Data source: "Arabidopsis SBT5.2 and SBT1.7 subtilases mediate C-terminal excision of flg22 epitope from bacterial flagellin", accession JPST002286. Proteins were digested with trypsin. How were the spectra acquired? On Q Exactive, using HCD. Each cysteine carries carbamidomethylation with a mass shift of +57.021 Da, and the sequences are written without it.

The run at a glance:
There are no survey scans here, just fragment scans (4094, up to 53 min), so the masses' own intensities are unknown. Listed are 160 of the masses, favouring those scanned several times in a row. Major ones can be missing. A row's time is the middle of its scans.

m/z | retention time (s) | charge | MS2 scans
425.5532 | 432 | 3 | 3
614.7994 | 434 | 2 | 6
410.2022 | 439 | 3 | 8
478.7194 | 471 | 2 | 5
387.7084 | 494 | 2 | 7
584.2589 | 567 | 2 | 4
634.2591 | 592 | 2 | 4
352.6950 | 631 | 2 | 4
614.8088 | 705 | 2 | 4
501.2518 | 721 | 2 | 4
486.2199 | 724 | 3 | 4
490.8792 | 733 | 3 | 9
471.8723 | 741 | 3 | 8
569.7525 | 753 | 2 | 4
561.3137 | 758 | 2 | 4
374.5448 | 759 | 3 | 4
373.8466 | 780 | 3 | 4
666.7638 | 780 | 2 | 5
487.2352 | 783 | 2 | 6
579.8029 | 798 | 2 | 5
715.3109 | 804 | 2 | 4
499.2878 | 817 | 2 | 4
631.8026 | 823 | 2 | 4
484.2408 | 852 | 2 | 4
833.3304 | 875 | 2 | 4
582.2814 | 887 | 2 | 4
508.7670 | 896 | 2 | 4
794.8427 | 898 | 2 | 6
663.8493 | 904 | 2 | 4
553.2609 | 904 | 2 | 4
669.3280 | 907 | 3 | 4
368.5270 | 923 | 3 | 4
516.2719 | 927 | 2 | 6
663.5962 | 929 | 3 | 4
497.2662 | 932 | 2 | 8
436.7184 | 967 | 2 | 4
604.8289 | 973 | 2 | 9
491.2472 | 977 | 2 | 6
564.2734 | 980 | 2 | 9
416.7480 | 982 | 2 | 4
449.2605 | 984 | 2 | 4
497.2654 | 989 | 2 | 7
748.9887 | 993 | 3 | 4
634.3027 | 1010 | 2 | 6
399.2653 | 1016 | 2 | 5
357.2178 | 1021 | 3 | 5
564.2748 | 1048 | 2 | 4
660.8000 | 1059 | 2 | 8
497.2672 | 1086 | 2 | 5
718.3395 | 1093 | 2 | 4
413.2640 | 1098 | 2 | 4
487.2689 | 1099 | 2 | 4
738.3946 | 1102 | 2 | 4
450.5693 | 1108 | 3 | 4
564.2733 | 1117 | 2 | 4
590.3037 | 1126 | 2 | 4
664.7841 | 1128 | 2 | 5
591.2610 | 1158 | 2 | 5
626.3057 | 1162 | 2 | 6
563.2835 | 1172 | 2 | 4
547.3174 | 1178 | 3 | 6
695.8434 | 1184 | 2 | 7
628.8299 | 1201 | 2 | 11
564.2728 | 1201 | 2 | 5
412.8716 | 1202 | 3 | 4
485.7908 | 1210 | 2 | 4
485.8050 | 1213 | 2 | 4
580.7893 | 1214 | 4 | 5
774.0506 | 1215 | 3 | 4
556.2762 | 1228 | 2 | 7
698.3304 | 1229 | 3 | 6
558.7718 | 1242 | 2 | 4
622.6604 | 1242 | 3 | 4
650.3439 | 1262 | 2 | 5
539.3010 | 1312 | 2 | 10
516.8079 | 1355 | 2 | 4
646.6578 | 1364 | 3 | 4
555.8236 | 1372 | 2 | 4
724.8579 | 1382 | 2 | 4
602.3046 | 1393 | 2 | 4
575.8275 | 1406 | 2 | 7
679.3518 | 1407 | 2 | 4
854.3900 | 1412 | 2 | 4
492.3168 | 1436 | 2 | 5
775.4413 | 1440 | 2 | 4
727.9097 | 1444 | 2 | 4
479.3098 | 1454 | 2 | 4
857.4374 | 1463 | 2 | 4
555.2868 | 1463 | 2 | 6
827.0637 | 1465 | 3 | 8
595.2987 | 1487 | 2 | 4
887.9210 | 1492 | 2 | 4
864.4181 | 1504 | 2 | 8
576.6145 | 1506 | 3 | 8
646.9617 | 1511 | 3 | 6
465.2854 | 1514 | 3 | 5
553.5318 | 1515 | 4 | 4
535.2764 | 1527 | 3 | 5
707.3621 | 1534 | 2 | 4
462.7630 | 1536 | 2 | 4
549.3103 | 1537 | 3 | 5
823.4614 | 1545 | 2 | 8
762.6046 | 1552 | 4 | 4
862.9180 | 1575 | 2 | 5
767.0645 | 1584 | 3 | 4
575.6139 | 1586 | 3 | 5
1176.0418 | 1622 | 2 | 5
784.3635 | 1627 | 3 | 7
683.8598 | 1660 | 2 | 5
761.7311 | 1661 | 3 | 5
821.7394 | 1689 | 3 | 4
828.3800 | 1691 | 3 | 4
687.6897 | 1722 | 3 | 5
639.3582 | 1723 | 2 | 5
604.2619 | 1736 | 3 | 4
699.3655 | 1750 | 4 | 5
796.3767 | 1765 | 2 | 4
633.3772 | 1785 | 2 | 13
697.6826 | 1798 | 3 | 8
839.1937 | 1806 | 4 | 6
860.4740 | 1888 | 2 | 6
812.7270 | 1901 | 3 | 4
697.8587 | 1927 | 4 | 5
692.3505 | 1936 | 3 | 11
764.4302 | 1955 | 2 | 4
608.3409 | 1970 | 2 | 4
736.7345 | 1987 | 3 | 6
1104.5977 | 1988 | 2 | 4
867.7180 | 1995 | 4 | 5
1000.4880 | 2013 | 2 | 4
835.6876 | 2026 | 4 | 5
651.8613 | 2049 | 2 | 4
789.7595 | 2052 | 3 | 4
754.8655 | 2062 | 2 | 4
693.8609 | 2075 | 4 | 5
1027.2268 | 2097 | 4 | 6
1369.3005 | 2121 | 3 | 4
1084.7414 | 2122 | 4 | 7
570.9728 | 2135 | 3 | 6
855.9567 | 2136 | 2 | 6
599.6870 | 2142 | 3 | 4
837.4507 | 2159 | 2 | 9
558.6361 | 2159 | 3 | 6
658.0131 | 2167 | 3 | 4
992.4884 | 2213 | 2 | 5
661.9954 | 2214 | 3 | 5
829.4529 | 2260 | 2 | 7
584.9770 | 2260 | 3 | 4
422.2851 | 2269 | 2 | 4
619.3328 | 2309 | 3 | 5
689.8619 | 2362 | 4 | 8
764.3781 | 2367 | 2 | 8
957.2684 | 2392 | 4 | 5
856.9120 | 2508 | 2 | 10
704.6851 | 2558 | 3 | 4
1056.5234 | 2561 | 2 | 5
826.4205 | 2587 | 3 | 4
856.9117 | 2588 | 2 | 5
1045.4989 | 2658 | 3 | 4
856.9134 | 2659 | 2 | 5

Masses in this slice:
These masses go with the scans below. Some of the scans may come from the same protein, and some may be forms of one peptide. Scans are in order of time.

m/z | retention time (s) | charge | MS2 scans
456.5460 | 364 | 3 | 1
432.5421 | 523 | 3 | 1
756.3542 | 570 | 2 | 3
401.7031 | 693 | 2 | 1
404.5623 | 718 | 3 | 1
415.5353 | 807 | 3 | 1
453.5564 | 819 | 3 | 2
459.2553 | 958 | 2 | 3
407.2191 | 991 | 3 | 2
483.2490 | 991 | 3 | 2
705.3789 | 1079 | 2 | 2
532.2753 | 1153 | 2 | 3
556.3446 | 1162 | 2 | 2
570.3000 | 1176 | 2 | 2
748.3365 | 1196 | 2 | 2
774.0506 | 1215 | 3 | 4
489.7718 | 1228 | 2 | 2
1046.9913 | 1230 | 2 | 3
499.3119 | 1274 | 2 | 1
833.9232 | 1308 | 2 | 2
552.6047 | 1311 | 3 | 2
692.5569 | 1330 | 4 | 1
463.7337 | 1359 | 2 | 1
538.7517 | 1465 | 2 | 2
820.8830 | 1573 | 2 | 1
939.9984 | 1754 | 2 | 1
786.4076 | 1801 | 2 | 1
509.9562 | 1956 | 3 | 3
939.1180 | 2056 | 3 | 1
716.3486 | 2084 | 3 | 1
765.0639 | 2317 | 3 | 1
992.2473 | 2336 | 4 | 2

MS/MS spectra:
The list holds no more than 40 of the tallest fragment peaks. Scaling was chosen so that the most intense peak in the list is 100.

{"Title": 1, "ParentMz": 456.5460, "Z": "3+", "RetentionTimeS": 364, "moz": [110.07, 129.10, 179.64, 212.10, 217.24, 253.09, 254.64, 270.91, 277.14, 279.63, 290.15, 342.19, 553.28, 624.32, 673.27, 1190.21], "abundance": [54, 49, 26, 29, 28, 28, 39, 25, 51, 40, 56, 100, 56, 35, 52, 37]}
Putative IDs:
  ARNPNAADHCNK [fairly high]
From: Stigma-specific STIG1-like protein 2 (At5g55110, Q9FLQ0, Arabidopsis thaliana)
Fragment assignments: 342.19 is b3, 553.28 is b5, 110.07 is Imm-H, 673.27 is y5, 277.14 is b5(2+), 129.10 is y1-18, 279.63 is y4(2+), 624.32 is b6, 212.10 is NP internal, 253.09 is DH internal

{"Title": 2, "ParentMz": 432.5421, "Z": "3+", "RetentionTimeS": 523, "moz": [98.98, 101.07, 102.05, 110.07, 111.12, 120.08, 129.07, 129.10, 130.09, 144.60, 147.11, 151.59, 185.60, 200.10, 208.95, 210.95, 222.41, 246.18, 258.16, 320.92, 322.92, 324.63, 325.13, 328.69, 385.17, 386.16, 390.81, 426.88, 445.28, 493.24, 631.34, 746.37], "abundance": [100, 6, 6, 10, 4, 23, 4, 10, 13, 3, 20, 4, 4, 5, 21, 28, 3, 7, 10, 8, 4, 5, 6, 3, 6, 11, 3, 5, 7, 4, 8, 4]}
Putative IDs:
  QHHFDGEAQVK [high]
From: Fasciclin-like arabinogalactan protein 17 (FLA17, Q66GR0, Arabidopsis thaliana)
Fragment assignments: 120.08 is Imm-F, 147.11 is y1, 130.09 is y1-17, 386.16 is b3-17, 129.10 is y1-18, 110.07 is Imm-H, 631.34 is y6, 246.18 is y2, 445.28 is y4, 102.05 is Imm-E, 101.07 is a1, 385.17 is b3-18, 324.63 is b5-17(2+), 746.37 is y7

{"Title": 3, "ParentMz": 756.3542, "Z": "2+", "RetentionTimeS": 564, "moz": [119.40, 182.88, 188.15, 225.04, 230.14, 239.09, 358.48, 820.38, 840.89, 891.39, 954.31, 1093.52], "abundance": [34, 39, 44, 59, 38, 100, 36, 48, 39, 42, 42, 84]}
Putative IDs:
  GKTEEFQSDESVR [very low]
From: Type I inositol 1,4,5-trisphosphate 5-phosphatase CVP2-like (LOC104238693, A0A1U7XKL9, Nicotiana sylvestris), if the peptide is right
Fragment assignments: 820.38 is b7

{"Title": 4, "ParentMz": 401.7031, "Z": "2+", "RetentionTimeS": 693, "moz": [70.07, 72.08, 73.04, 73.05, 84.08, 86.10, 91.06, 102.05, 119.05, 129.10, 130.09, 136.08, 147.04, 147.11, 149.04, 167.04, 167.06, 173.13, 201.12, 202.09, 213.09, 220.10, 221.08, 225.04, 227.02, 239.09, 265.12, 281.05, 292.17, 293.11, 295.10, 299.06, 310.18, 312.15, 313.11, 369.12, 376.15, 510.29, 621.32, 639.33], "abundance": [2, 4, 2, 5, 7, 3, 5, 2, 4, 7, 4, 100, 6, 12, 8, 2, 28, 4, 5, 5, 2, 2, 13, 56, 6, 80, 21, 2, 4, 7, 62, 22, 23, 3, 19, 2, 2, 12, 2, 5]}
Putative IDs: no peptide assigned

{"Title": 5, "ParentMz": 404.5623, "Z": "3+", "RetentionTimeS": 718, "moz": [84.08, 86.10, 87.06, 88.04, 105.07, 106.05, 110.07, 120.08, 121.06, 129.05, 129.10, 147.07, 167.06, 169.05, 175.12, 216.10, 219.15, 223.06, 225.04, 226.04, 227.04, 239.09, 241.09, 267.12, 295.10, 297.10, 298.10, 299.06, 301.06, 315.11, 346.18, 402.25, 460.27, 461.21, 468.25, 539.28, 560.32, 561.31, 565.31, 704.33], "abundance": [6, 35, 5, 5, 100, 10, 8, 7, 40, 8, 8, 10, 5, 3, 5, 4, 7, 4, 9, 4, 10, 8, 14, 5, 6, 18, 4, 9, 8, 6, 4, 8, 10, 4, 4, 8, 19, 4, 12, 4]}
Putative IDs: no reliable match

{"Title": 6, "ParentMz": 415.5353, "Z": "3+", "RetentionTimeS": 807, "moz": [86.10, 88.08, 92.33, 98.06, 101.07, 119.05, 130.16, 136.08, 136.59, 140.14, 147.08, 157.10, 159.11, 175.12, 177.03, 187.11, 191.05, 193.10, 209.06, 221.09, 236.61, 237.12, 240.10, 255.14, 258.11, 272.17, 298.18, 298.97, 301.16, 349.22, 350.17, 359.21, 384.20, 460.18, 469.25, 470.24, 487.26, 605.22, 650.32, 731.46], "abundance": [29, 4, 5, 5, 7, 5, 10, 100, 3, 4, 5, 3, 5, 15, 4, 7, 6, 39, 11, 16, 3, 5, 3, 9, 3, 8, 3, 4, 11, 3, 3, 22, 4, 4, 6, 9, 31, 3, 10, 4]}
Putative IDs:
  GYVSSTYQSPR [high]
From: hypothetical protein (AT9943_LOCUS200, A0A7G2DS41, Arabidopsis thaliana)
Fragment assignments: 136.08 is Imm-Y, 193.10 is a2, 487.26 is y4, 359.21 is y3, 221.09 is b2, 175.12 is y1, 650.32 is y5, 255.14 is y2-17, 470.24 is y4-17, 272.17 is y2, 187.11 is VS internal, 101.07 is Imm-Q, 469.25 is y4-18, 159.11 is VS-28 internal, 136.59 is y2(2+)

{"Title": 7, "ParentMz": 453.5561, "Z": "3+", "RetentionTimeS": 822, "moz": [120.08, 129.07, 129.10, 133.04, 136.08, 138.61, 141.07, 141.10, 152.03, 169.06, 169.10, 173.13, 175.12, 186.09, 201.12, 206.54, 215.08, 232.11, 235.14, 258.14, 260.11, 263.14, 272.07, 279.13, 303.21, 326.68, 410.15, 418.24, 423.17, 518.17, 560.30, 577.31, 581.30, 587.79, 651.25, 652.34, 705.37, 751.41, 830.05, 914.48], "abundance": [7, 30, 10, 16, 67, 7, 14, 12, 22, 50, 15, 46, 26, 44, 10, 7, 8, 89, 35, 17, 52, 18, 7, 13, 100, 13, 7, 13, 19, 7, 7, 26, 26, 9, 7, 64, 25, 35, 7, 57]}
Putative IDs:
  GQCVYVAYDKR [high]
From: Stigma-specific STIG1-like protein 2 (At5g55110, Q9FLQ0, Arabidopsis thaliana) (or a close relative)
Fragment assignments: 303.21 is y2, 232.11 is CV-28 internal, 136.08 is Imm-Y, 652.34 is y5, 914.48 is y7, 260.11 is CV internal, 169.06 is b2-17, 186.09 is b2, 235.14 is VY-28 internal, 751.41 is y6, 175.12 is y1, 581.30 is y4, 423.17 is CVY internal, 263.14 is VY internal, 133.04 is Imm-C(cam), 418.24 is y3, 326.68 is y5(2+)

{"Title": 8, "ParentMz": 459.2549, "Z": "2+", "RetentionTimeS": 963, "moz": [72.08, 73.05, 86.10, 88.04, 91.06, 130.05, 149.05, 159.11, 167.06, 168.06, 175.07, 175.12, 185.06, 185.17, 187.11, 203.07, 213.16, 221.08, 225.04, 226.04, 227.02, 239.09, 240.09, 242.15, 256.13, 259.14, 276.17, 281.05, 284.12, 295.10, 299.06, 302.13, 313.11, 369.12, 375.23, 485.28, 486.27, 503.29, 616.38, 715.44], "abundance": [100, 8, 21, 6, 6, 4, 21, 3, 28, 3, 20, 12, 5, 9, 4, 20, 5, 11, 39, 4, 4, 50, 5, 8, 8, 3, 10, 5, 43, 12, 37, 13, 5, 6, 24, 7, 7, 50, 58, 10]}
Putative IDs:
  DSVLQVTR [high]
From: Early nodulin-like protein 15 (ENODL15, Q9SZ51, Arabidopsis thaliana) (or a close relative)
Fragment assignments: 72.08 is Imm-V, 616.38 is y5, 503.29 is y4, 284.12 is b3-18, 375.23 is y3, 86.10 is Imm-L/I, 175.07 is a2, 203.07 is b2, 302.13 is b3, 175.12 is y1, 276.17 is y2, 715.44 is y6, 185.17 is VL-28 internal, 242.15 is LQ internal, 486.27 is y4-17, 485.28 is y4-18, 88.04 is a1, 213.16 is VL internal, 185.06 is b2-18, 187.11 is SV internal, 259.14 is y2-17, 159.11 is SV-28 internal

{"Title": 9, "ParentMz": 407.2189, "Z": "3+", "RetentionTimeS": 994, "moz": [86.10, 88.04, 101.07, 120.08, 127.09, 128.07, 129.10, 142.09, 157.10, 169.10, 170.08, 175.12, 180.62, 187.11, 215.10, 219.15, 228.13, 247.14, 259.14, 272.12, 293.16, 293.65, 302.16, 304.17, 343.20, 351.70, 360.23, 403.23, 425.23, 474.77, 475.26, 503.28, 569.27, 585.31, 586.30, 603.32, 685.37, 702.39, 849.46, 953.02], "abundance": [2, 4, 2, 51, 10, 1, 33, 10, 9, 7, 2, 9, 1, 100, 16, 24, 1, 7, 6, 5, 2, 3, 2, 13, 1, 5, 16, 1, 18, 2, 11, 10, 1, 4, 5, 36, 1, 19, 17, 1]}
Putative IDs:
  DVGVFVQDGKR [high]
From: Kunitz trypsin inhibitor 5 (KTI5, Q9LMU2, Arabidopsis thaliana)
Fragment assignments: 187.11 is a2, 120.08 is Imm-F, 603.32 is y5, 129.10 is VG-28 internal, 219.15 is VF-28 internal, 702.39 is y6, 425.23 is y7(2+), 849.46 is y7, 360.23 is y3, 215.10 is b2, 304.17 is GVF internal, 475.26 is y4, 503.28 is y9(2+), 175.12 is y1, 157.10 is VG internal, 247.14 is VF internal, 586.30 is y5-17, 272.12 is b3, 351.70 is y6(2+), 88.04 is a1, 585.31 is y5-18, 293.65 is y5-17(2+), 302.16 is y5(2+), 293.16 is y5-18(2+), 474.77 is y8(2+), 101.07 is Imm-Q, 228.13 is VQ internal, 685.37 is y6-17, 403.23 is VGVF internal, 180.62 is y3(2+)

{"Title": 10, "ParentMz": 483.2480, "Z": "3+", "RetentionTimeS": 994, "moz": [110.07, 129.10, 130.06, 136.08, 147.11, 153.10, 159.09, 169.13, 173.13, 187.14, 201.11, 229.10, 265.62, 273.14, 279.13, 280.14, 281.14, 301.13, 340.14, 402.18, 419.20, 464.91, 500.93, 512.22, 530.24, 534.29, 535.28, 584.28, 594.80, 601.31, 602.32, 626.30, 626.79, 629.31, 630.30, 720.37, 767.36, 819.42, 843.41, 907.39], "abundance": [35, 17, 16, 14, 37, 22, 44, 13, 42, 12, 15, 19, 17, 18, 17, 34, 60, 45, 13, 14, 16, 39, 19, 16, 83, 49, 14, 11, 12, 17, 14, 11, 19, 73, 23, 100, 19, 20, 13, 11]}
Putative IDs:
  HYTQVVWSNSVK [high]
From: CAP (Cysteine-rich secretory proteins, Antigen 5, and Pathogenesis-related 1 protein) superfamily protein (At1g50050, F4I4X9, Arabidopsis thaliana)
Fragment assignments: 720.37 is y6, 530.24 is b4, 629.31 is b5, 534.29 is y5, 301.13 is b2, 159.09 is Imm-W, 147.11 is y1, 110.07 is Imm-H, 819.42 is y7, 273.14 is a2, 265.62 is b4(2+), 129.10 is y1-18, 601.31 is a5, 512.22 is b4-18, 402.18 is b3, 136.08 is Imm-Y

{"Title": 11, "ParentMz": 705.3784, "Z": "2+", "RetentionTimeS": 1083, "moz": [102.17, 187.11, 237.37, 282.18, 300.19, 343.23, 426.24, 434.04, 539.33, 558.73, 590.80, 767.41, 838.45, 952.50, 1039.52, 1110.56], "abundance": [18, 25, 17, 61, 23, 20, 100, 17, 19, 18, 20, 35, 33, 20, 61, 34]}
Putative IDs:
  VSLASNANNLPGPR [high]
From: Peroxidase 71 (PER71, Q43387, Arabidopsis thaliana)
Fragment assignments: 426.24 is y4, 282.18 is b3-18, 1039.52 is y10, 767.41 is y7, 1110.56 is y11, 838.45 is y8, 187.11 is b2, 300.19 is b3, 952.50 is y9, 539.33 is y5

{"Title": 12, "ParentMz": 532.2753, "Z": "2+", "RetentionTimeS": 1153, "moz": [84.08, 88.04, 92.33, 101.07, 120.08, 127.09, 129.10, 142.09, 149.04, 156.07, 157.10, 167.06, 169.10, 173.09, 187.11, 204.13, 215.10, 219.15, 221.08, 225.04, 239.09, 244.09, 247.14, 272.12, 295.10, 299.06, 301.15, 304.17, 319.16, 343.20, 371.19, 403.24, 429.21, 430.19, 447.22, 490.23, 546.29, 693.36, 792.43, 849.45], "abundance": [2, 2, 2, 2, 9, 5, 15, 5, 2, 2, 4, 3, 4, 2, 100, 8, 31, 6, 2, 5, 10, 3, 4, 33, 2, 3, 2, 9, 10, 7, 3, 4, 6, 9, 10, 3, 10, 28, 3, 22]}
Against scan 9, the neutral mass is about 156.10 Da lighter. Shared peaks include scan 9's b2 and b3. Moved by the same mass: scan 9's y3 to 204.13 (y2 here), y4 to 319.16 (y3 here), y5 to 447.22 (y4 here), y6 to 546.29 (y5 here), y7 to 693.36 (y6 here).
Putative IDs:
  DVGVFVQDGK [high]
From: Kunitz trypsin inhibitor 5 (KTI5, Q9LMU2, Arabidopsis thaliana)
Fragment assignments: 187.11 is a2, 272.12 is b3, 215.10 is b2, 693.36 is y6, 849.45 is y8, 129.10 is y1-18, 447.22 is y4, 546.29 is y5, 319.16 is y3, 430.19 is y4-17, 120.08 is Imm-F, 304.17 is GVF internal, 204.13 is y2, 343.20 is a4, 219.15 is VF-28 internal, 429.21 is y4-18, 247.14 is VF internal, 403.24 is VGVF internal, 157.10 is VG internal, 371.19 is b4, 792.43 is y7, 244.09 is QD internal, 88.04 is a1, 101.07 is Imm-Q, 301.15 is y3-18, 84.08 is Imm-K-17

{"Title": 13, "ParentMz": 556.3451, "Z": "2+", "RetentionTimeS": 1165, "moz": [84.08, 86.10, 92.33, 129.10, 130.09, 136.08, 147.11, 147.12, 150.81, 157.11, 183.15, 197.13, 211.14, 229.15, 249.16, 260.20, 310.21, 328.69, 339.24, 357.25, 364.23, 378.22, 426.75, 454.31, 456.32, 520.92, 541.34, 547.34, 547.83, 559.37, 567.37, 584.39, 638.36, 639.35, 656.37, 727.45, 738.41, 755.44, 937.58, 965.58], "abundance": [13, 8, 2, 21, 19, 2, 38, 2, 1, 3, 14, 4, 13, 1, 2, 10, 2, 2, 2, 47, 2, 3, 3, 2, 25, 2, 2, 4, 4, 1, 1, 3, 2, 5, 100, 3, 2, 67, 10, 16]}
Putative IDs:
  RLALSDVPLK [high]
From: Kunitz trypsin inhibitor 5 (KTI5, Q9LMU2, Arabidopsis thaliana)
Fragment assignments: 656.37 is b6, 755.44 is b7, 357.25 is y3, 147.11 is y1, 456.32 is y4, 129.10 is y1-18, 130.09 is y1-17, 965.58 is b9, 183.15 is PL-28 internal, 211.14 is PL internal, 84.08 is Imm-K-17, 260.20 is y2, 937.58 is a9, 86.10 is Imm-L/I, 639.35 is b6-17, 197.13 is VP internal, 547.83 is precursor-17(2+), 547.34 is precursor-18(2+), 426.75 is b8(2+), 378.22 is b7(2+), 339.24 is y3-18, 738.41 is b7-17, 454.31 is b4, 541.34 is b5, 310.21 is VPL internal, 328.69 is b6(2+), 638.36 is b6-18

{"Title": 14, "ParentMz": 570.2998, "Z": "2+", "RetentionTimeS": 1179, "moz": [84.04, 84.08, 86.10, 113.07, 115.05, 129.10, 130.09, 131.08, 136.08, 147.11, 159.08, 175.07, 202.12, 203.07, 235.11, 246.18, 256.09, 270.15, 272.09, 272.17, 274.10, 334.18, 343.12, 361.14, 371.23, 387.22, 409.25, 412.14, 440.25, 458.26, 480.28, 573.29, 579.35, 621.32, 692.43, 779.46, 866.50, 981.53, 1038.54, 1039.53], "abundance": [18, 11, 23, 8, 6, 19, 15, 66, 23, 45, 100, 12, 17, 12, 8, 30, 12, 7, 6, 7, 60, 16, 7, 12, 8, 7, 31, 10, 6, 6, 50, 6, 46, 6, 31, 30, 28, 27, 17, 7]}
Putative IDs:
  TGDSSLVAYVK [high]
From: EP1-like glycoprotein 3 (At1g78850, Q9ZVA4, Arabidopsis thaliana)
Fragment assignments: 159.08 is b2, 131.08 is a2, 274.10 is b3, 480.28 is y4, 579.35 is y5, 147.11 is y1, 692.43 is y6, 409.25 is y3, 779.46 is y7, 246.18 is y2, 866.50 is y8, 981.53 is y9, 136.08 is Imm-Y, 86.10 is Imm-L/I, 129.10 is y1-18, 1038.54 is y10, 334.18 is VAY internal, 130.09 is y1-17, 361.14 is b4, 175.07 is SS internal, 256.09 is b3-18, 203.07 is DS internal, 84.08 is Imm-K-17, 235.11 is AY internal, 371.23 is SLVA internal, 343.12 is b4-18, 387.22 is SSLV internal

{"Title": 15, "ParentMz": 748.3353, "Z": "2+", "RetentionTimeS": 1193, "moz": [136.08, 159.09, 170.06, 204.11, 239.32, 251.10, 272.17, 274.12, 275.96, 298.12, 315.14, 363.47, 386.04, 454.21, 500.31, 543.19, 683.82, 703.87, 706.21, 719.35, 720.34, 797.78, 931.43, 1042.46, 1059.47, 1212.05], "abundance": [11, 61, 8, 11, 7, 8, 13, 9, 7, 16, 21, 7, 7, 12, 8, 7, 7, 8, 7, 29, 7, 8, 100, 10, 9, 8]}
Putative IDs:
  YSWQPDSCTVPR [fairly high]
From: Protein trichome birefringence-like 37 (TBL37, O22960, Arabidopsis thaliana)
Fragment assignments: 931.43 is y8, 159.09 is Imm-W, 719.35 is y6, 315.14 is WQ internal, 272.17 is y2, 136.08 is Imm-Y, 1042.46 is y9-17, 274.12 is SW internal, 251.10 is b2

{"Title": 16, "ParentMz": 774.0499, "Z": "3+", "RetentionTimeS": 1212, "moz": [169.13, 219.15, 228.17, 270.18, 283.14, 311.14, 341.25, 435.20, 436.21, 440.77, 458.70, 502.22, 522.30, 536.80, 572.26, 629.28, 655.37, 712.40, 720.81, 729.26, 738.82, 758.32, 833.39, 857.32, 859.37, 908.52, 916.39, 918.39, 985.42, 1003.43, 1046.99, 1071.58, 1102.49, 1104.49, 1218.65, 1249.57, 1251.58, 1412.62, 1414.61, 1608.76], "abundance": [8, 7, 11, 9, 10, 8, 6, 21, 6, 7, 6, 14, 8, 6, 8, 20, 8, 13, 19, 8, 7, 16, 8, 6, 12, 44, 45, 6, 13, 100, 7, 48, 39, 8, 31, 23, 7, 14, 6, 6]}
Putative IDs:
  VKLDQAGPVYFVSGTEGHCQK [high]
From: Early nodulin-like protein 15 (ENODL15, Q9SZ51, Arabidopsis thaliana)
Fragment assignments: 1003.43 is y9, 1071.58 is b10, 916.39 is y8, 908.52 is b9, 1102.49 is y10, 1218.65 is b11, 1249.57 is y11, 435.20 is y3, 629.28 is y5, 758.32 is y6, 502.22 is y9(2+), 1412.62 is y12, 985.42 is y9-18, 712.40 is b7, 859.37 is y7, 228.17 is b2, 283.14 is YF-28 internal, 311.14 is YF internal, 572.26 is y4, 655.37 is b6, 833.39 is y15(2+), 1046.99 is y19(2+), 341.25 is b3, 1608.76 is y14, 458.70 is y8(2+)

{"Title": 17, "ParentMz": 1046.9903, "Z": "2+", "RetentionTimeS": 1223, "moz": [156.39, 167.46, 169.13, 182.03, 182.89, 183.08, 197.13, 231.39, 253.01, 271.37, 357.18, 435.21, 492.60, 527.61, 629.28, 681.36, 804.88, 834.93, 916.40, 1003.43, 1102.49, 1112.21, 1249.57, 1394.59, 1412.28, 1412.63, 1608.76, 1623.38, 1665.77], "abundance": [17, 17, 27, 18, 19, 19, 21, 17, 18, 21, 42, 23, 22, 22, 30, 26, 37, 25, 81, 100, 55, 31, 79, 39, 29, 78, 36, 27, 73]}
Relative to scan 16, this peptide measures about 227.16 Da lighter. The peaks in common include that scan's y3, y5, y8, y9, y10, y11, y12 and y14. Moved by the same mass: that scan's b9 to 681.36 (b7 here).
Putative IDs:
  LDQAGPVYFVSGTEGHCQK [high]
From: Early nodulin-like protein 15 (ENODL15, Q9SZ51, Arabidopsis thaliana)
Fragment assignments: 1003.43 is y9, 916.40 is y8, 1249.57 is y11, 1412.63 is y12, 1665.77 is y15, 1102.49 is y10, 357.18 is b3, 804.88 is y14(2+), 1608.76 is y14, 629.28 is y5, 169.13 is PV-28 internal, 681.36 is b7, 435.21 is y3, 197.13 is PV internal

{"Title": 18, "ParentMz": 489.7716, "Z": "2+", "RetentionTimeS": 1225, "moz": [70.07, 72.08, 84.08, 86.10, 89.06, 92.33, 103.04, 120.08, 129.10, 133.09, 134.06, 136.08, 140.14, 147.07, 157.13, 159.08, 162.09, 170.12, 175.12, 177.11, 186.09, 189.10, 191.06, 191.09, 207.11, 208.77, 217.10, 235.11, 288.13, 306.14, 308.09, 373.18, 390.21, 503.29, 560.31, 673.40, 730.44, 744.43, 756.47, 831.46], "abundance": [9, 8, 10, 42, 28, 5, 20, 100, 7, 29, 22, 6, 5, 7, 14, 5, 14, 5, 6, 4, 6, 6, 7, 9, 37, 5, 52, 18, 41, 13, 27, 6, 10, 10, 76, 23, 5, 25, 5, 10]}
Putative IDs:
  FSALGLNTR [high]
From: Peroxidase 71 (PER71, Q43387, Arabidopsis thaliana)
Fragment assignments: 120.08 is Imm-F, 560.31 is y5, 217.10 is b2-18, 86.10 is Imm-L/I, 288.13 is b3-18, 207.11 is a2, 744.43 is y7, 673.40 is y6, 235.11 is b2, 306.14 is b3, 831.46 is y8, 390.21 is y3, 503.29 is y4, 175.12 is y1, 373.18 is y3-17, 159.08 is SA internal

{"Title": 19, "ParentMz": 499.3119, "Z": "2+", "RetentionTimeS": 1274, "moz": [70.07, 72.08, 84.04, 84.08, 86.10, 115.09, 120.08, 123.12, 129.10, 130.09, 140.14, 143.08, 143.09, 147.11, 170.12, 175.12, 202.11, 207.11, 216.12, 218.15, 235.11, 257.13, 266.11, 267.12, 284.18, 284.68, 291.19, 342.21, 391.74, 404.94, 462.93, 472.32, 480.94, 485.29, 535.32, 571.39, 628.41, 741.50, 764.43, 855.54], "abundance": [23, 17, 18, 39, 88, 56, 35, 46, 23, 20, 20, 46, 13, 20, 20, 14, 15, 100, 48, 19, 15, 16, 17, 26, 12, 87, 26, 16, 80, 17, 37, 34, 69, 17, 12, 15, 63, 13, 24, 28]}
Putative IDs:
  AAGGLGVIIAR [high]
From: Subtilisin-like protease SBT3.5 (SBT3.5, Q9MAP7, Arabidopsis thaliana)
Fragment assignments: 86.10 is Imm-L/I, 628.41 is y6, 115.09 is a2, 143.08 is b2, 472.32 is y4, 855.54 is y9, 72.08 is Imm-V, 257.13 is b4, 342.21 is y3-17, 571.39 is y5, 175.12 is y1, 741.50 is y7

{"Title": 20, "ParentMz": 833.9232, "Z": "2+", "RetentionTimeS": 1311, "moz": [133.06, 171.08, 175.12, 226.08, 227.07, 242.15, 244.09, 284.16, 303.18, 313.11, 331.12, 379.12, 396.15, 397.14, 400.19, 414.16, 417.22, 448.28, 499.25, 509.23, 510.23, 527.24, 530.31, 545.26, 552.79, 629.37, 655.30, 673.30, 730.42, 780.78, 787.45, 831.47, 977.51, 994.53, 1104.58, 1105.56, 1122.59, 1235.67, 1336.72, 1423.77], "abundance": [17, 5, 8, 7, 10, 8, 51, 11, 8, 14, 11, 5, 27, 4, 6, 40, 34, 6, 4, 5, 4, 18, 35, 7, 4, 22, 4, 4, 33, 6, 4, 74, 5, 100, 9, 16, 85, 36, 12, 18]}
Putative IDs:
  DQSTLQYTTVINQR [high]
From: hypothetical protein (AT9943_LOCUS200, A0A7G2DS41, Arabidopsis thaliana)
Fragment assignments: 994.53 is y8, 1122.59 is y9, 831.47 is y7, 244.09 is b2, 414.16 is b4-18, 1235.67 is y10, 530.31 is y4, 417.22 is y3, 730.42 is y6, 629.37 is y5, 527.24 is b5-18, 1105.56 is y9-17, 313.11 is b3-18, 1336.72 is y11, 331.12 is b3, 227.07 is b2-17, 1104.58 is y9-18, 242.15 is LQ internal, 303.18 is y2, 175.12 is y1, 226.08 is b2-18, 545.26 is b5, 400.19 is y3-17, 977.51 is y8-17, 655.30 is b6-18, 552.79 is y9-18(2+)

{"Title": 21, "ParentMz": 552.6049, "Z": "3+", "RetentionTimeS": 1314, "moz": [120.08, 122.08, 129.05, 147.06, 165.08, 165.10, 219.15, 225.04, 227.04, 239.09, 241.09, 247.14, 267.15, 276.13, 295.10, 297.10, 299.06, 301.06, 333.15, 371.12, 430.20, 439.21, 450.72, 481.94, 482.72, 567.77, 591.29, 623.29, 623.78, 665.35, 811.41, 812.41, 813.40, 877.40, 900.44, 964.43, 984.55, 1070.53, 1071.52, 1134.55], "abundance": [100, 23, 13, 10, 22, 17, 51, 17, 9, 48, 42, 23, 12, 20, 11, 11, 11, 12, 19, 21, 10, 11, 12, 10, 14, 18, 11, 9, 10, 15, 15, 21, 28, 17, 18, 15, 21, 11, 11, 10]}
Putative IDs:
  VFFQGISPTHYM(ox)GR [fairly high]
From: Protein trichome birefringence-like 37 (TBL37, O22960, Arabidopsis thaliana)
Fragment assignments: 120.08 is Imm-F, 219.15 is a2, 813.40 is y7-64, 247.14 is b2, 333.15 is FQG internal, 900.44 is y8-64, 567.77 is y10(2+), 877.40 is y7, 964.43 is y8, 482.72 is y8(2+), 450.72 is y8-64(2+), 1070.53 is y10-64, 439.21 is y7(2+), 430.20 is y7-18(2+), 623.29 is y11-17(2+)

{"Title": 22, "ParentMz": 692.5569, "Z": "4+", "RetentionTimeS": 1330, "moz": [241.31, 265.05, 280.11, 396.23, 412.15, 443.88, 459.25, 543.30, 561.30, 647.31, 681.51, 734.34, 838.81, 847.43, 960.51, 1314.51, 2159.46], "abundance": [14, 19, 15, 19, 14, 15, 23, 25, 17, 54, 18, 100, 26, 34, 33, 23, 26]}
Putative IDs:
  M(ox)HFHDCFVQGCDGSILISGANTER [low]
From: Peroxidase 71 (PER71, Q43387, Arabidopsis thaliana), if the peptide is right
Fragment assignments: 734.34 is y7, 647.31 is y6, 847.43 is y8, 960.51 is y9, 838.81 is b14-18(2+)

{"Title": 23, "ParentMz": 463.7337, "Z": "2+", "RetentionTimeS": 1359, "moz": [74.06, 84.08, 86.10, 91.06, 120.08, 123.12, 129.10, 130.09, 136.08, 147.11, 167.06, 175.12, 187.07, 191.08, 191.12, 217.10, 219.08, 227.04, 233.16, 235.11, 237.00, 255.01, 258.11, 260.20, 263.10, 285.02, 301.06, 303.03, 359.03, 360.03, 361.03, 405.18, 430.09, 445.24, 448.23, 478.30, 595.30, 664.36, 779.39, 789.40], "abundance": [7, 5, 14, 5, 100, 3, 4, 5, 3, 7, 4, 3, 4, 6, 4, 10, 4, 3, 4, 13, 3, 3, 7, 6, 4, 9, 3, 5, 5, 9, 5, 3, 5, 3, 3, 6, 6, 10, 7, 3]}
Putative IDs:
  FDGEAFLK [high]
From: Protein trichome birefringence-like 37 (TBL37, O22960, Arabidopsis thaliana)
Fragment assignments: 120.08 is Imm-F, 86.10 is Imm-L/I, 235.11 is a2, 664.36 is y6, 258.11 is GEA internal, 779.39 is y7, 147.11 is y1, 260.20 is y2, 478.30 is y4, 84.08 is Imm-K-17, 130.09 is y1-17, 263.10 is b2, 129.10 is y1-18, 187.07 is GE internal, 405.18 is GEAF internal

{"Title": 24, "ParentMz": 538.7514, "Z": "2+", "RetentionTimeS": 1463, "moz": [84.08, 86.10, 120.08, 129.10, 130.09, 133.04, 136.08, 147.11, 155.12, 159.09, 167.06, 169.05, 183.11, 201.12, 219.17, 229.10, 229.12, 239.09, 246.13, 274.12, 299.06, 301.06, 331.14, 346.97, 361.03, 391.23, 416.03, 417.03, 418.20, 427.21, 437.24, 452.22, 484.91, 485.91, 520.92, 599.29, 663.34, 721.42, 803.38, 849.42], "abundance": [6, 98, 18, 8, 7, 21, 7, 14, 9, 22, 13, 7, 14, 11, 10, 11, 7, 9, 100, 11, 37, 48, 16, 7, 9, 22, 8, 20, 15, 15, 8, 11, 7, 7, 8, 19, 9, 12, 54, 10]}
Putative IDs:
  CLGFFYNR [fairly high]
From: EP1-like glycoprotein 3 (At1g78850, Q9ZVA4, Arabidopsis thaliana) (or a close relative)
Fragment assignments: 246.13 is a2, 86.10 is Imm-L/I, 803.38 is y6, 133.04 is a1, 599.29 is y4, 120.08 is Imm-F, 331.14 is b3, 274.12 is b2, 452.22 is y3, 136.08 is Imm-Y

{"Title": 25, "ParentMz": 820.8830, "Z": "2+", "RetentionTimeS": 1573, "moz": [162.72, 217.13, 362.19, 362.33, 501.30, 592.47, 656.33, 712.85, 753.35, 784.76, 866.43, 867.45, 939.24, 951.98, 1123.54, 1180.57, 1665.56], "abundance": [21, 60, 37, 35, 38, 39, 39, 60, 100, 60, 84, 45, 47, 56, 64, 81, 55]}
Putative IDs:
  TDPFGEQIFAEGSSR [fairly high]
From: Subtilisin-like protease SBT3.5 (SBT3.5, Q9MAP7, Arabidopsis thaliana) (or a close relative)
Fragment assignments: 753.35 is y7, 866.43 is y8, 1180.57 is y11, 1123.54 is y10, 712.85 is y13(2+)

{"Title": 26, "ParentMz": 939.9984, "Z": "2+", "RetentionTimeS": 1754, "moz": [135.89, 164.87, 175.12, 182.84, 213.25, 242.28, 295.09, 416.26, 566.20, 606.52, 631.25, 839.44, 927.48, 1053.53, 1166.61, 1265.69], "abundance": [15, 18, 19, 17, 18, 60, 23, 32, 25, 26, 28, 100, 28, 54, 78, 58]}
Putative IDs:
  GSNIELVLDVPNPDLQR [fairly high]
From: Probable glucan endo-1,3-beta-glucosidase BG3 (BG3, F4J270, Arabidopsis thaliana)
Fragment assignments: 839.44 is y7, 1166.61 is y10, 1265.69 is y11, 1053.53 is y9, 416.26 is y3, 175.12 is y1

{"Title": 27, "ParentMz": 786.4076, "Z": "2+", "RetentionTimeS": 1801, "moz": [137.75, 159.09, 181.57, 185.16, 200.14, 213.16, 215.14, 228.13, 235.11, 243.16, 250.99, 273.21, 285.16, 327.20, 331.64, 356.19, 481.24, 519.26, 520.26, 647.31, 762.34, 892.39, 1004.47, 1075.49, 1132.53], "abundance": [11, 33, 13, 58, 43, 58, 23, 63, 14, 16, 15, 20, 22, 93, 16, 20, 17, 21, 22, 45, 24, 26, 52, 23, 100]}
Putative IDs:
  VLNLGAIEDGADAWK [high]
From: Protein trichome birefringence-like 37 (TBL37, O22960, Arabidopsis thaliana)
Fragment assignments: 1132.53 is y11, 327.20 is b3, 228.13 is LN internal, 185.16 is a2, 213.16 is b2, 1004.47 is y9, 647.31 is y6, 200.14 is LN-28 internal, 159.09 is Imm-W, 762.34 is y7, 285.16 is NLG internal, 519.26 is y4, 356.19 is NLGA internal

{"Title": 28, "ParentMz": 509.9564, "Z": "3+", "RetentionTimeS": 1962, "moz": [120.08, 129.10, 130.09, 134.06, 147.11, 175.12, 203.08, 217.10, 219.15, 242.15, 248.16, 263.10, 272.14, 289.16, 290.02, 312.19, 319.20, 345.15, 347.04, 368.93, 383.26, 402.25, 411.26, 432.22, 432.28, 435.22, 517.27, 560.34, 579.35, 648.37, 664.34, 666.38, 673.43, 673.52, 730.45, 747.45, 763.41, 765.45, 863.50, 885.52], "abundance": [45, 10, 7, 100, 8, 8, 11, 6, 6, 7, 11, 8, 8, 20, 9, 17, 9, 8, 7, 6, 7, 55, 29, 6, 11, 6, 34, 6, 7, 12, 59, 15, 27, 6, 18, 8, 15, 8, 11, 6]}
Putative IDs:
  TPLVPASVVFDLGGR [high]
From: hypothetical protein (AT9943_LOCUS200, A0A7G2DS41, Arabidopsis thaliana)
Fragment assignments: 664.34 is y6, 402.25 is y4, 120.08 is Imm-F, 517.27 is y5, 411.26 is b4, 289.16 is y3, 312.19 is b3, 666.38 is b7, 763.41 is y7, 648.37 is b7-18, 175.12 is y1, 765.45 is b8, 263.10 is FD internal, 272.14 is y3-17, 383.26 is a4, 579.35 is b6

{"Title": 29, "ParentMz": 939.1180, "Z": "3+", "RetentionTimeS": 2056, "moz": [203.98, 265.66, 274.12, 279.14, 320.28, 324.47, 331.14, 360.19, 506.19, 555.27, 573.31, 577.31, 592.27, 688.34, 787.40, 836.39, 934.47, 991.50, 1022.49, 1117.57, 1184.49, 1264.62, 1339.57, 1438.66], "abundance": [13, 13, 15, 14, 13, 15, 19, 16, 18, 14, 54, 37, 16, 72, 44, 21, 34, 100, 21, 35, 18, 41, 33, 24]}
Putative IDs:
  IFGANSM(ox)VSVSDDVICLGFVDGGVNAR [fairly high]
From: hypothetical protein (AT9943_LOCUS200, A0A7G2DS41, Arabidopsis thaliana)
Fragment assignments: 991.50 is y10, 688.34 is y7, 573.31 is y6, 787.40 is y8, 1264.62 is y12, 934.47 is y9, 1339.57 is b13, 1438.66 is b14, 1022.49 is b10, 836.39 is b8, 331.14 is CLG internal, 360.19 is y3, 274.12 is IC internal

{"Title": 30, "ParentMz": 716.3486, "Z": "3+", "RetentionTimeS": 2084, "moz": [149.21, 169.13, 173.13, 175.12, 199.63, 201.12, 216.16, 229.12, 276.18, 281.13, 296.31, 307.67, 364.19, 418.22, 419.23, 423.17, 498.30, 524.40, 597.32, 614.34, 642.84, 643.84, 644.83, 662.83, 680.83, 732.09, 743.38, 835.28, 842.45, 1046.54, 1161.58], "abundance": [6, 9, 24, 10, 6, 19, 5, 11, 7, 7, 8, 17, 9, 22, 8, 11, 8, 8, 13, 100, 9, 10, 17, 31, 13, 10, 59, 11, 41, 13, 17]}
Putative IDs:
  TVYMQSYIDGFVEPVGWR [high]
From: Probable pectinesterase/pectinesterase inhibitor 7 (PME7, Q9SRX4, Arabidopsis thaliana)
Fragment assignments: 614.34 is y5, 743.38 is y6, 842.45 is y7, 173.13 is a2, 418.22 is y3, 201.12 is b2, 307.67 is y5(2+), 1161.58 is y10, 1046.54 is y9, 597.32 is y5-17, 229.12 is ID internal, 423.17 is YMQ internal, 175.12 is y1, 364.19 is b3

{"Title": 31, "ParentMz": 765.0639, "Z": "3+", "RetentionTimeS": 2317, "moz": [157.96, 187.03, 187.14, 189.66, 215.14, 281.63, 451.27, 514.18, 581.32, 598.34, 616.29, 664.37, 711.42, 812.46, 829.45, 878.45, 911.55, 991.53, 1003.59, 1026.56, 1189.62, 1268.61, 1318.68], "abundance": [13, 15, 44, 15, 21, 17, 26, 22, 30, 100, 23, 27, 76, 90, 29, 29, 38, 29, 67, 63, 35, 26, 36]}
Putative IDs:
  TPLSSLTFQEYDVTLFLYR [fairly high]
From: Protein trichome birefringence-like 37 (TBL37, O22960, Arabidopsis thaliana)
Fragment assignments: 598.34 is y4, 812.46 is y6, 711.42 is y5, 1026.56 is y8, 187.14 is LT-28 internal, 911.55 is y7, 1318.68 is y10, 1189.62 is y9, 581.32 is y4-17, 829.45 is b8-18, 451.27 is y3, 215.14 is LT internal

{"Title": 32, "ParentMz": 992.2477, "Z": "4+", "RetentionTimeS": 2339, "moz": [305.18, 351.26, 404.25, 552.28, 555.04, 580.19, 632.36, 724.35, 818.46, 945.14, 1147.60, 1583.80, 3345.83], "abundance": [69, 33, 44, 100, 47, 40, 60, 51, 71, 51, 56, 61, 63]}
Putative IDs:
  NAVTAQGRIDPSQSTGFVFLNCLINGTEEYM(ox)KLFK via the M+1 peak [low]
  TSDTLGSIADSVYGGLVSPEQIQVANSETDLSVLDVGTK [very low]
From: Probable pectinesterase/pectinesterase inhibitor 51 (PME51, Q9LXD9, Arabidopsis thaliana), if the peptide is right
Fragment assignments (top candidate): 552.28 is y8(2+), 1583.80 is b16

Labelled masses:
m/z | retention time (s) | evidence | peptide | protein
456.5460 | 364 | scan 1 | ARNPNAADHCNK | At5g55110
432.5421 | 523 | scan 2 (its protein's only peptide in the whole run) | QHHFDGEAQVK | FLA17 (rests on one peptide)
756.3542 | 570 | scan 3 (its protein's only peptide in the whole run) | GKTEEFQSDESVR (only a guess) | Type I inositol 1,4,5-trisphosphate 5-phosphatase CVP2-like (A0A1U7XKL9), if the peptide is right (rests on one peptide)
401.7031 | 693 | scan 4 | not assigned | -
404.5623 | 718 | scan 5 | not assigned | -
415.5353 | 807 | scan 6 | GYVSSTYQSPR | hypothetical protein (A0A7G2DS41)
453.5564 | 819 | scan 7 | GQCVYVAYDKR | At5g55110 (or a close relative)
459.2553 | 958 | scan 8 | DSVLQVTR | ENODL15 (or a close relative)
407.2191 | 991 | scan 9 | DVGVFVQDGKR | KTI5
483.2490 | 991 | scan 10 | HYTQVVWSNSVK | CAP (Cysteine-rich secretory proteins, Antigen 5, and Pathogenesis-related 1 protein) superfamily protein (F4I4X9)
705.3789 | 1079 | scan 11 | VSLASNANNLPGPR | PER71
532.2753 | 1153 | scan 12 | DVGVFVQDGK | KTI5
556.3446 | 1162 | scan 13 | RLALSDVPLK | KTI5
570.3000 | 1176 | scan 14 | TGDSSLVAYVK | At1g78850
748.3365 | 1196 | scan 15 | YSWQPDSCTVPR | TBL37
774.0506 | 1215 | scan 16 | VKLDQAGPVYFVSGTEGHCQK | ENODL15
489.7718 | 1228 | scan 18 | FSALGLNTR | PER71
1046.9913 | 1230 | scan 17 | LDQAGPVYFVSGTEGHCQK | ENODL15
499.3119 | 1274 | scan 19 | AAGGLGVIIAR | SBT3.5
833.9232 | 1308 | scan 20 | DQSTLQYTTVINQR | hypothetical protein (A0A7G2DS41)
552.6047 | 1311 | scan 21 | VFFQGISPTHYM(ox)GR | TBL37
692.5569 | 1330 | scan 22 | M(ox)HFHDCFVQGCDGSILISGANTER (uncertain) | PER71, if the peptide is right
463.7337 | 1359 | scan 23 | FDGEAFLK | TBL37
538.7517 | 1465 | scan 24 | CLGFFYNR | At1g78850 (or a close relative)
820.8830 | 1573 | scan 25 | TDPFGEQIFAEGSSR | SBT3.5 (or a close relative)
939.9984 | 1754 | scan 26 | GSNIELVLDVPNPDLQR | BG3
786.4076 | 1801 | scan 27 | VLNLGAIEDGADAWK | TBL37
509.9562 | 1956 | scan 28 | TPLVPASVVFDLGGR | hypothetical protein (A0A7G2DS41)
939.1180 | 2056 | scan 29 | IFGANSM(ox)VSVSDDVICLGFVDGGVNAR | hypothetical protein (A0A7G2DS41)
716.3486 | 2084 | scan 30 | TVYMQSYIDGFVEPVGWR | PME7
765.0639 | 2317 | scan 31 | TPLSSLTFQEYDVTLFLYR | TBL37
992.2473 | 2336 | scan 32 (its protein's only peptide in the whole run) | NAVTAQGRIDPSQSTGFVFLNCLINGTEEYM(ox)KLFK via the M+1 peak (uncertain) | PME51, if the peptide is right (rests on one peptide)

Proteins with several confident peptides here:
- Scans 1 and 7: 2 peptides of Stigma-specific STIG1-like protein 2 (At5g55110, Q9FLQ0, Arabidopsis thaliana). These scans cover residues 68-79 and 130-140 of its 163 residues. 1 of the peptides could also come from a close relative.
- Scans 6, 20, 28 and 29: 4 peptides of hypothetical protein (AT9943_LOCUS200, A0A7G2DS41, Arabidopsis thaliana). These scans cover residues 38-66, 75-85 and 361-387 of its 433 residues.
- Scans 8, 16 and 17: 3 peptides of Early nodulin-like protein 15 (ENODL15, Q9SZ51, Arabidopsis thaliana). These scans cover residues 70-77 and 99-119 of its 177 residues. 1 of the peptides could also come from a close relative.
- Scans 9, 12 and 13: 3 peptides of Kunitz trypsin inhibitor 5 (KTI5, Q9LMU2, Arabidopsis thaliana). These scans cover residues 169-189 of its 196 residues.
- Scans 11 and 18: 2 peptides of Peroxidase 71 (PER71, Q43387, Arabidopsis thaliana). These scans cover residues 157-170 and 180-188 of its 328 residues. Scan 22 may belong here too.
- Scans 14 and 24: 2 peptides of EP1-like glycoprotein 3 (At1g78850, Q9ZVA4, Arabidopsis thaliana). These scans cover residues 397-404 and 421-431 of its 441 residues. 1 of the peptides could also come from a close relative.
- Scans 15, 21, 23, 27 and 31: 5 peptides of Protein trichome birefringence-like 37 (TBL37, O22960, Arabidopsis thaliana). These scans cover residues 108-127, 168-186, 201-215 and 279-292 of its 385 residues.
- Scans 19 and 25: 2 peptides of Subtilisin-like protease SBT3.5 (SBT3.5, Q9MAP7, Arabidopsis thaliana). These scans cover residues 438-448 and 588-602 of its 774 residues. 1 of the peptides could also come from a close relative.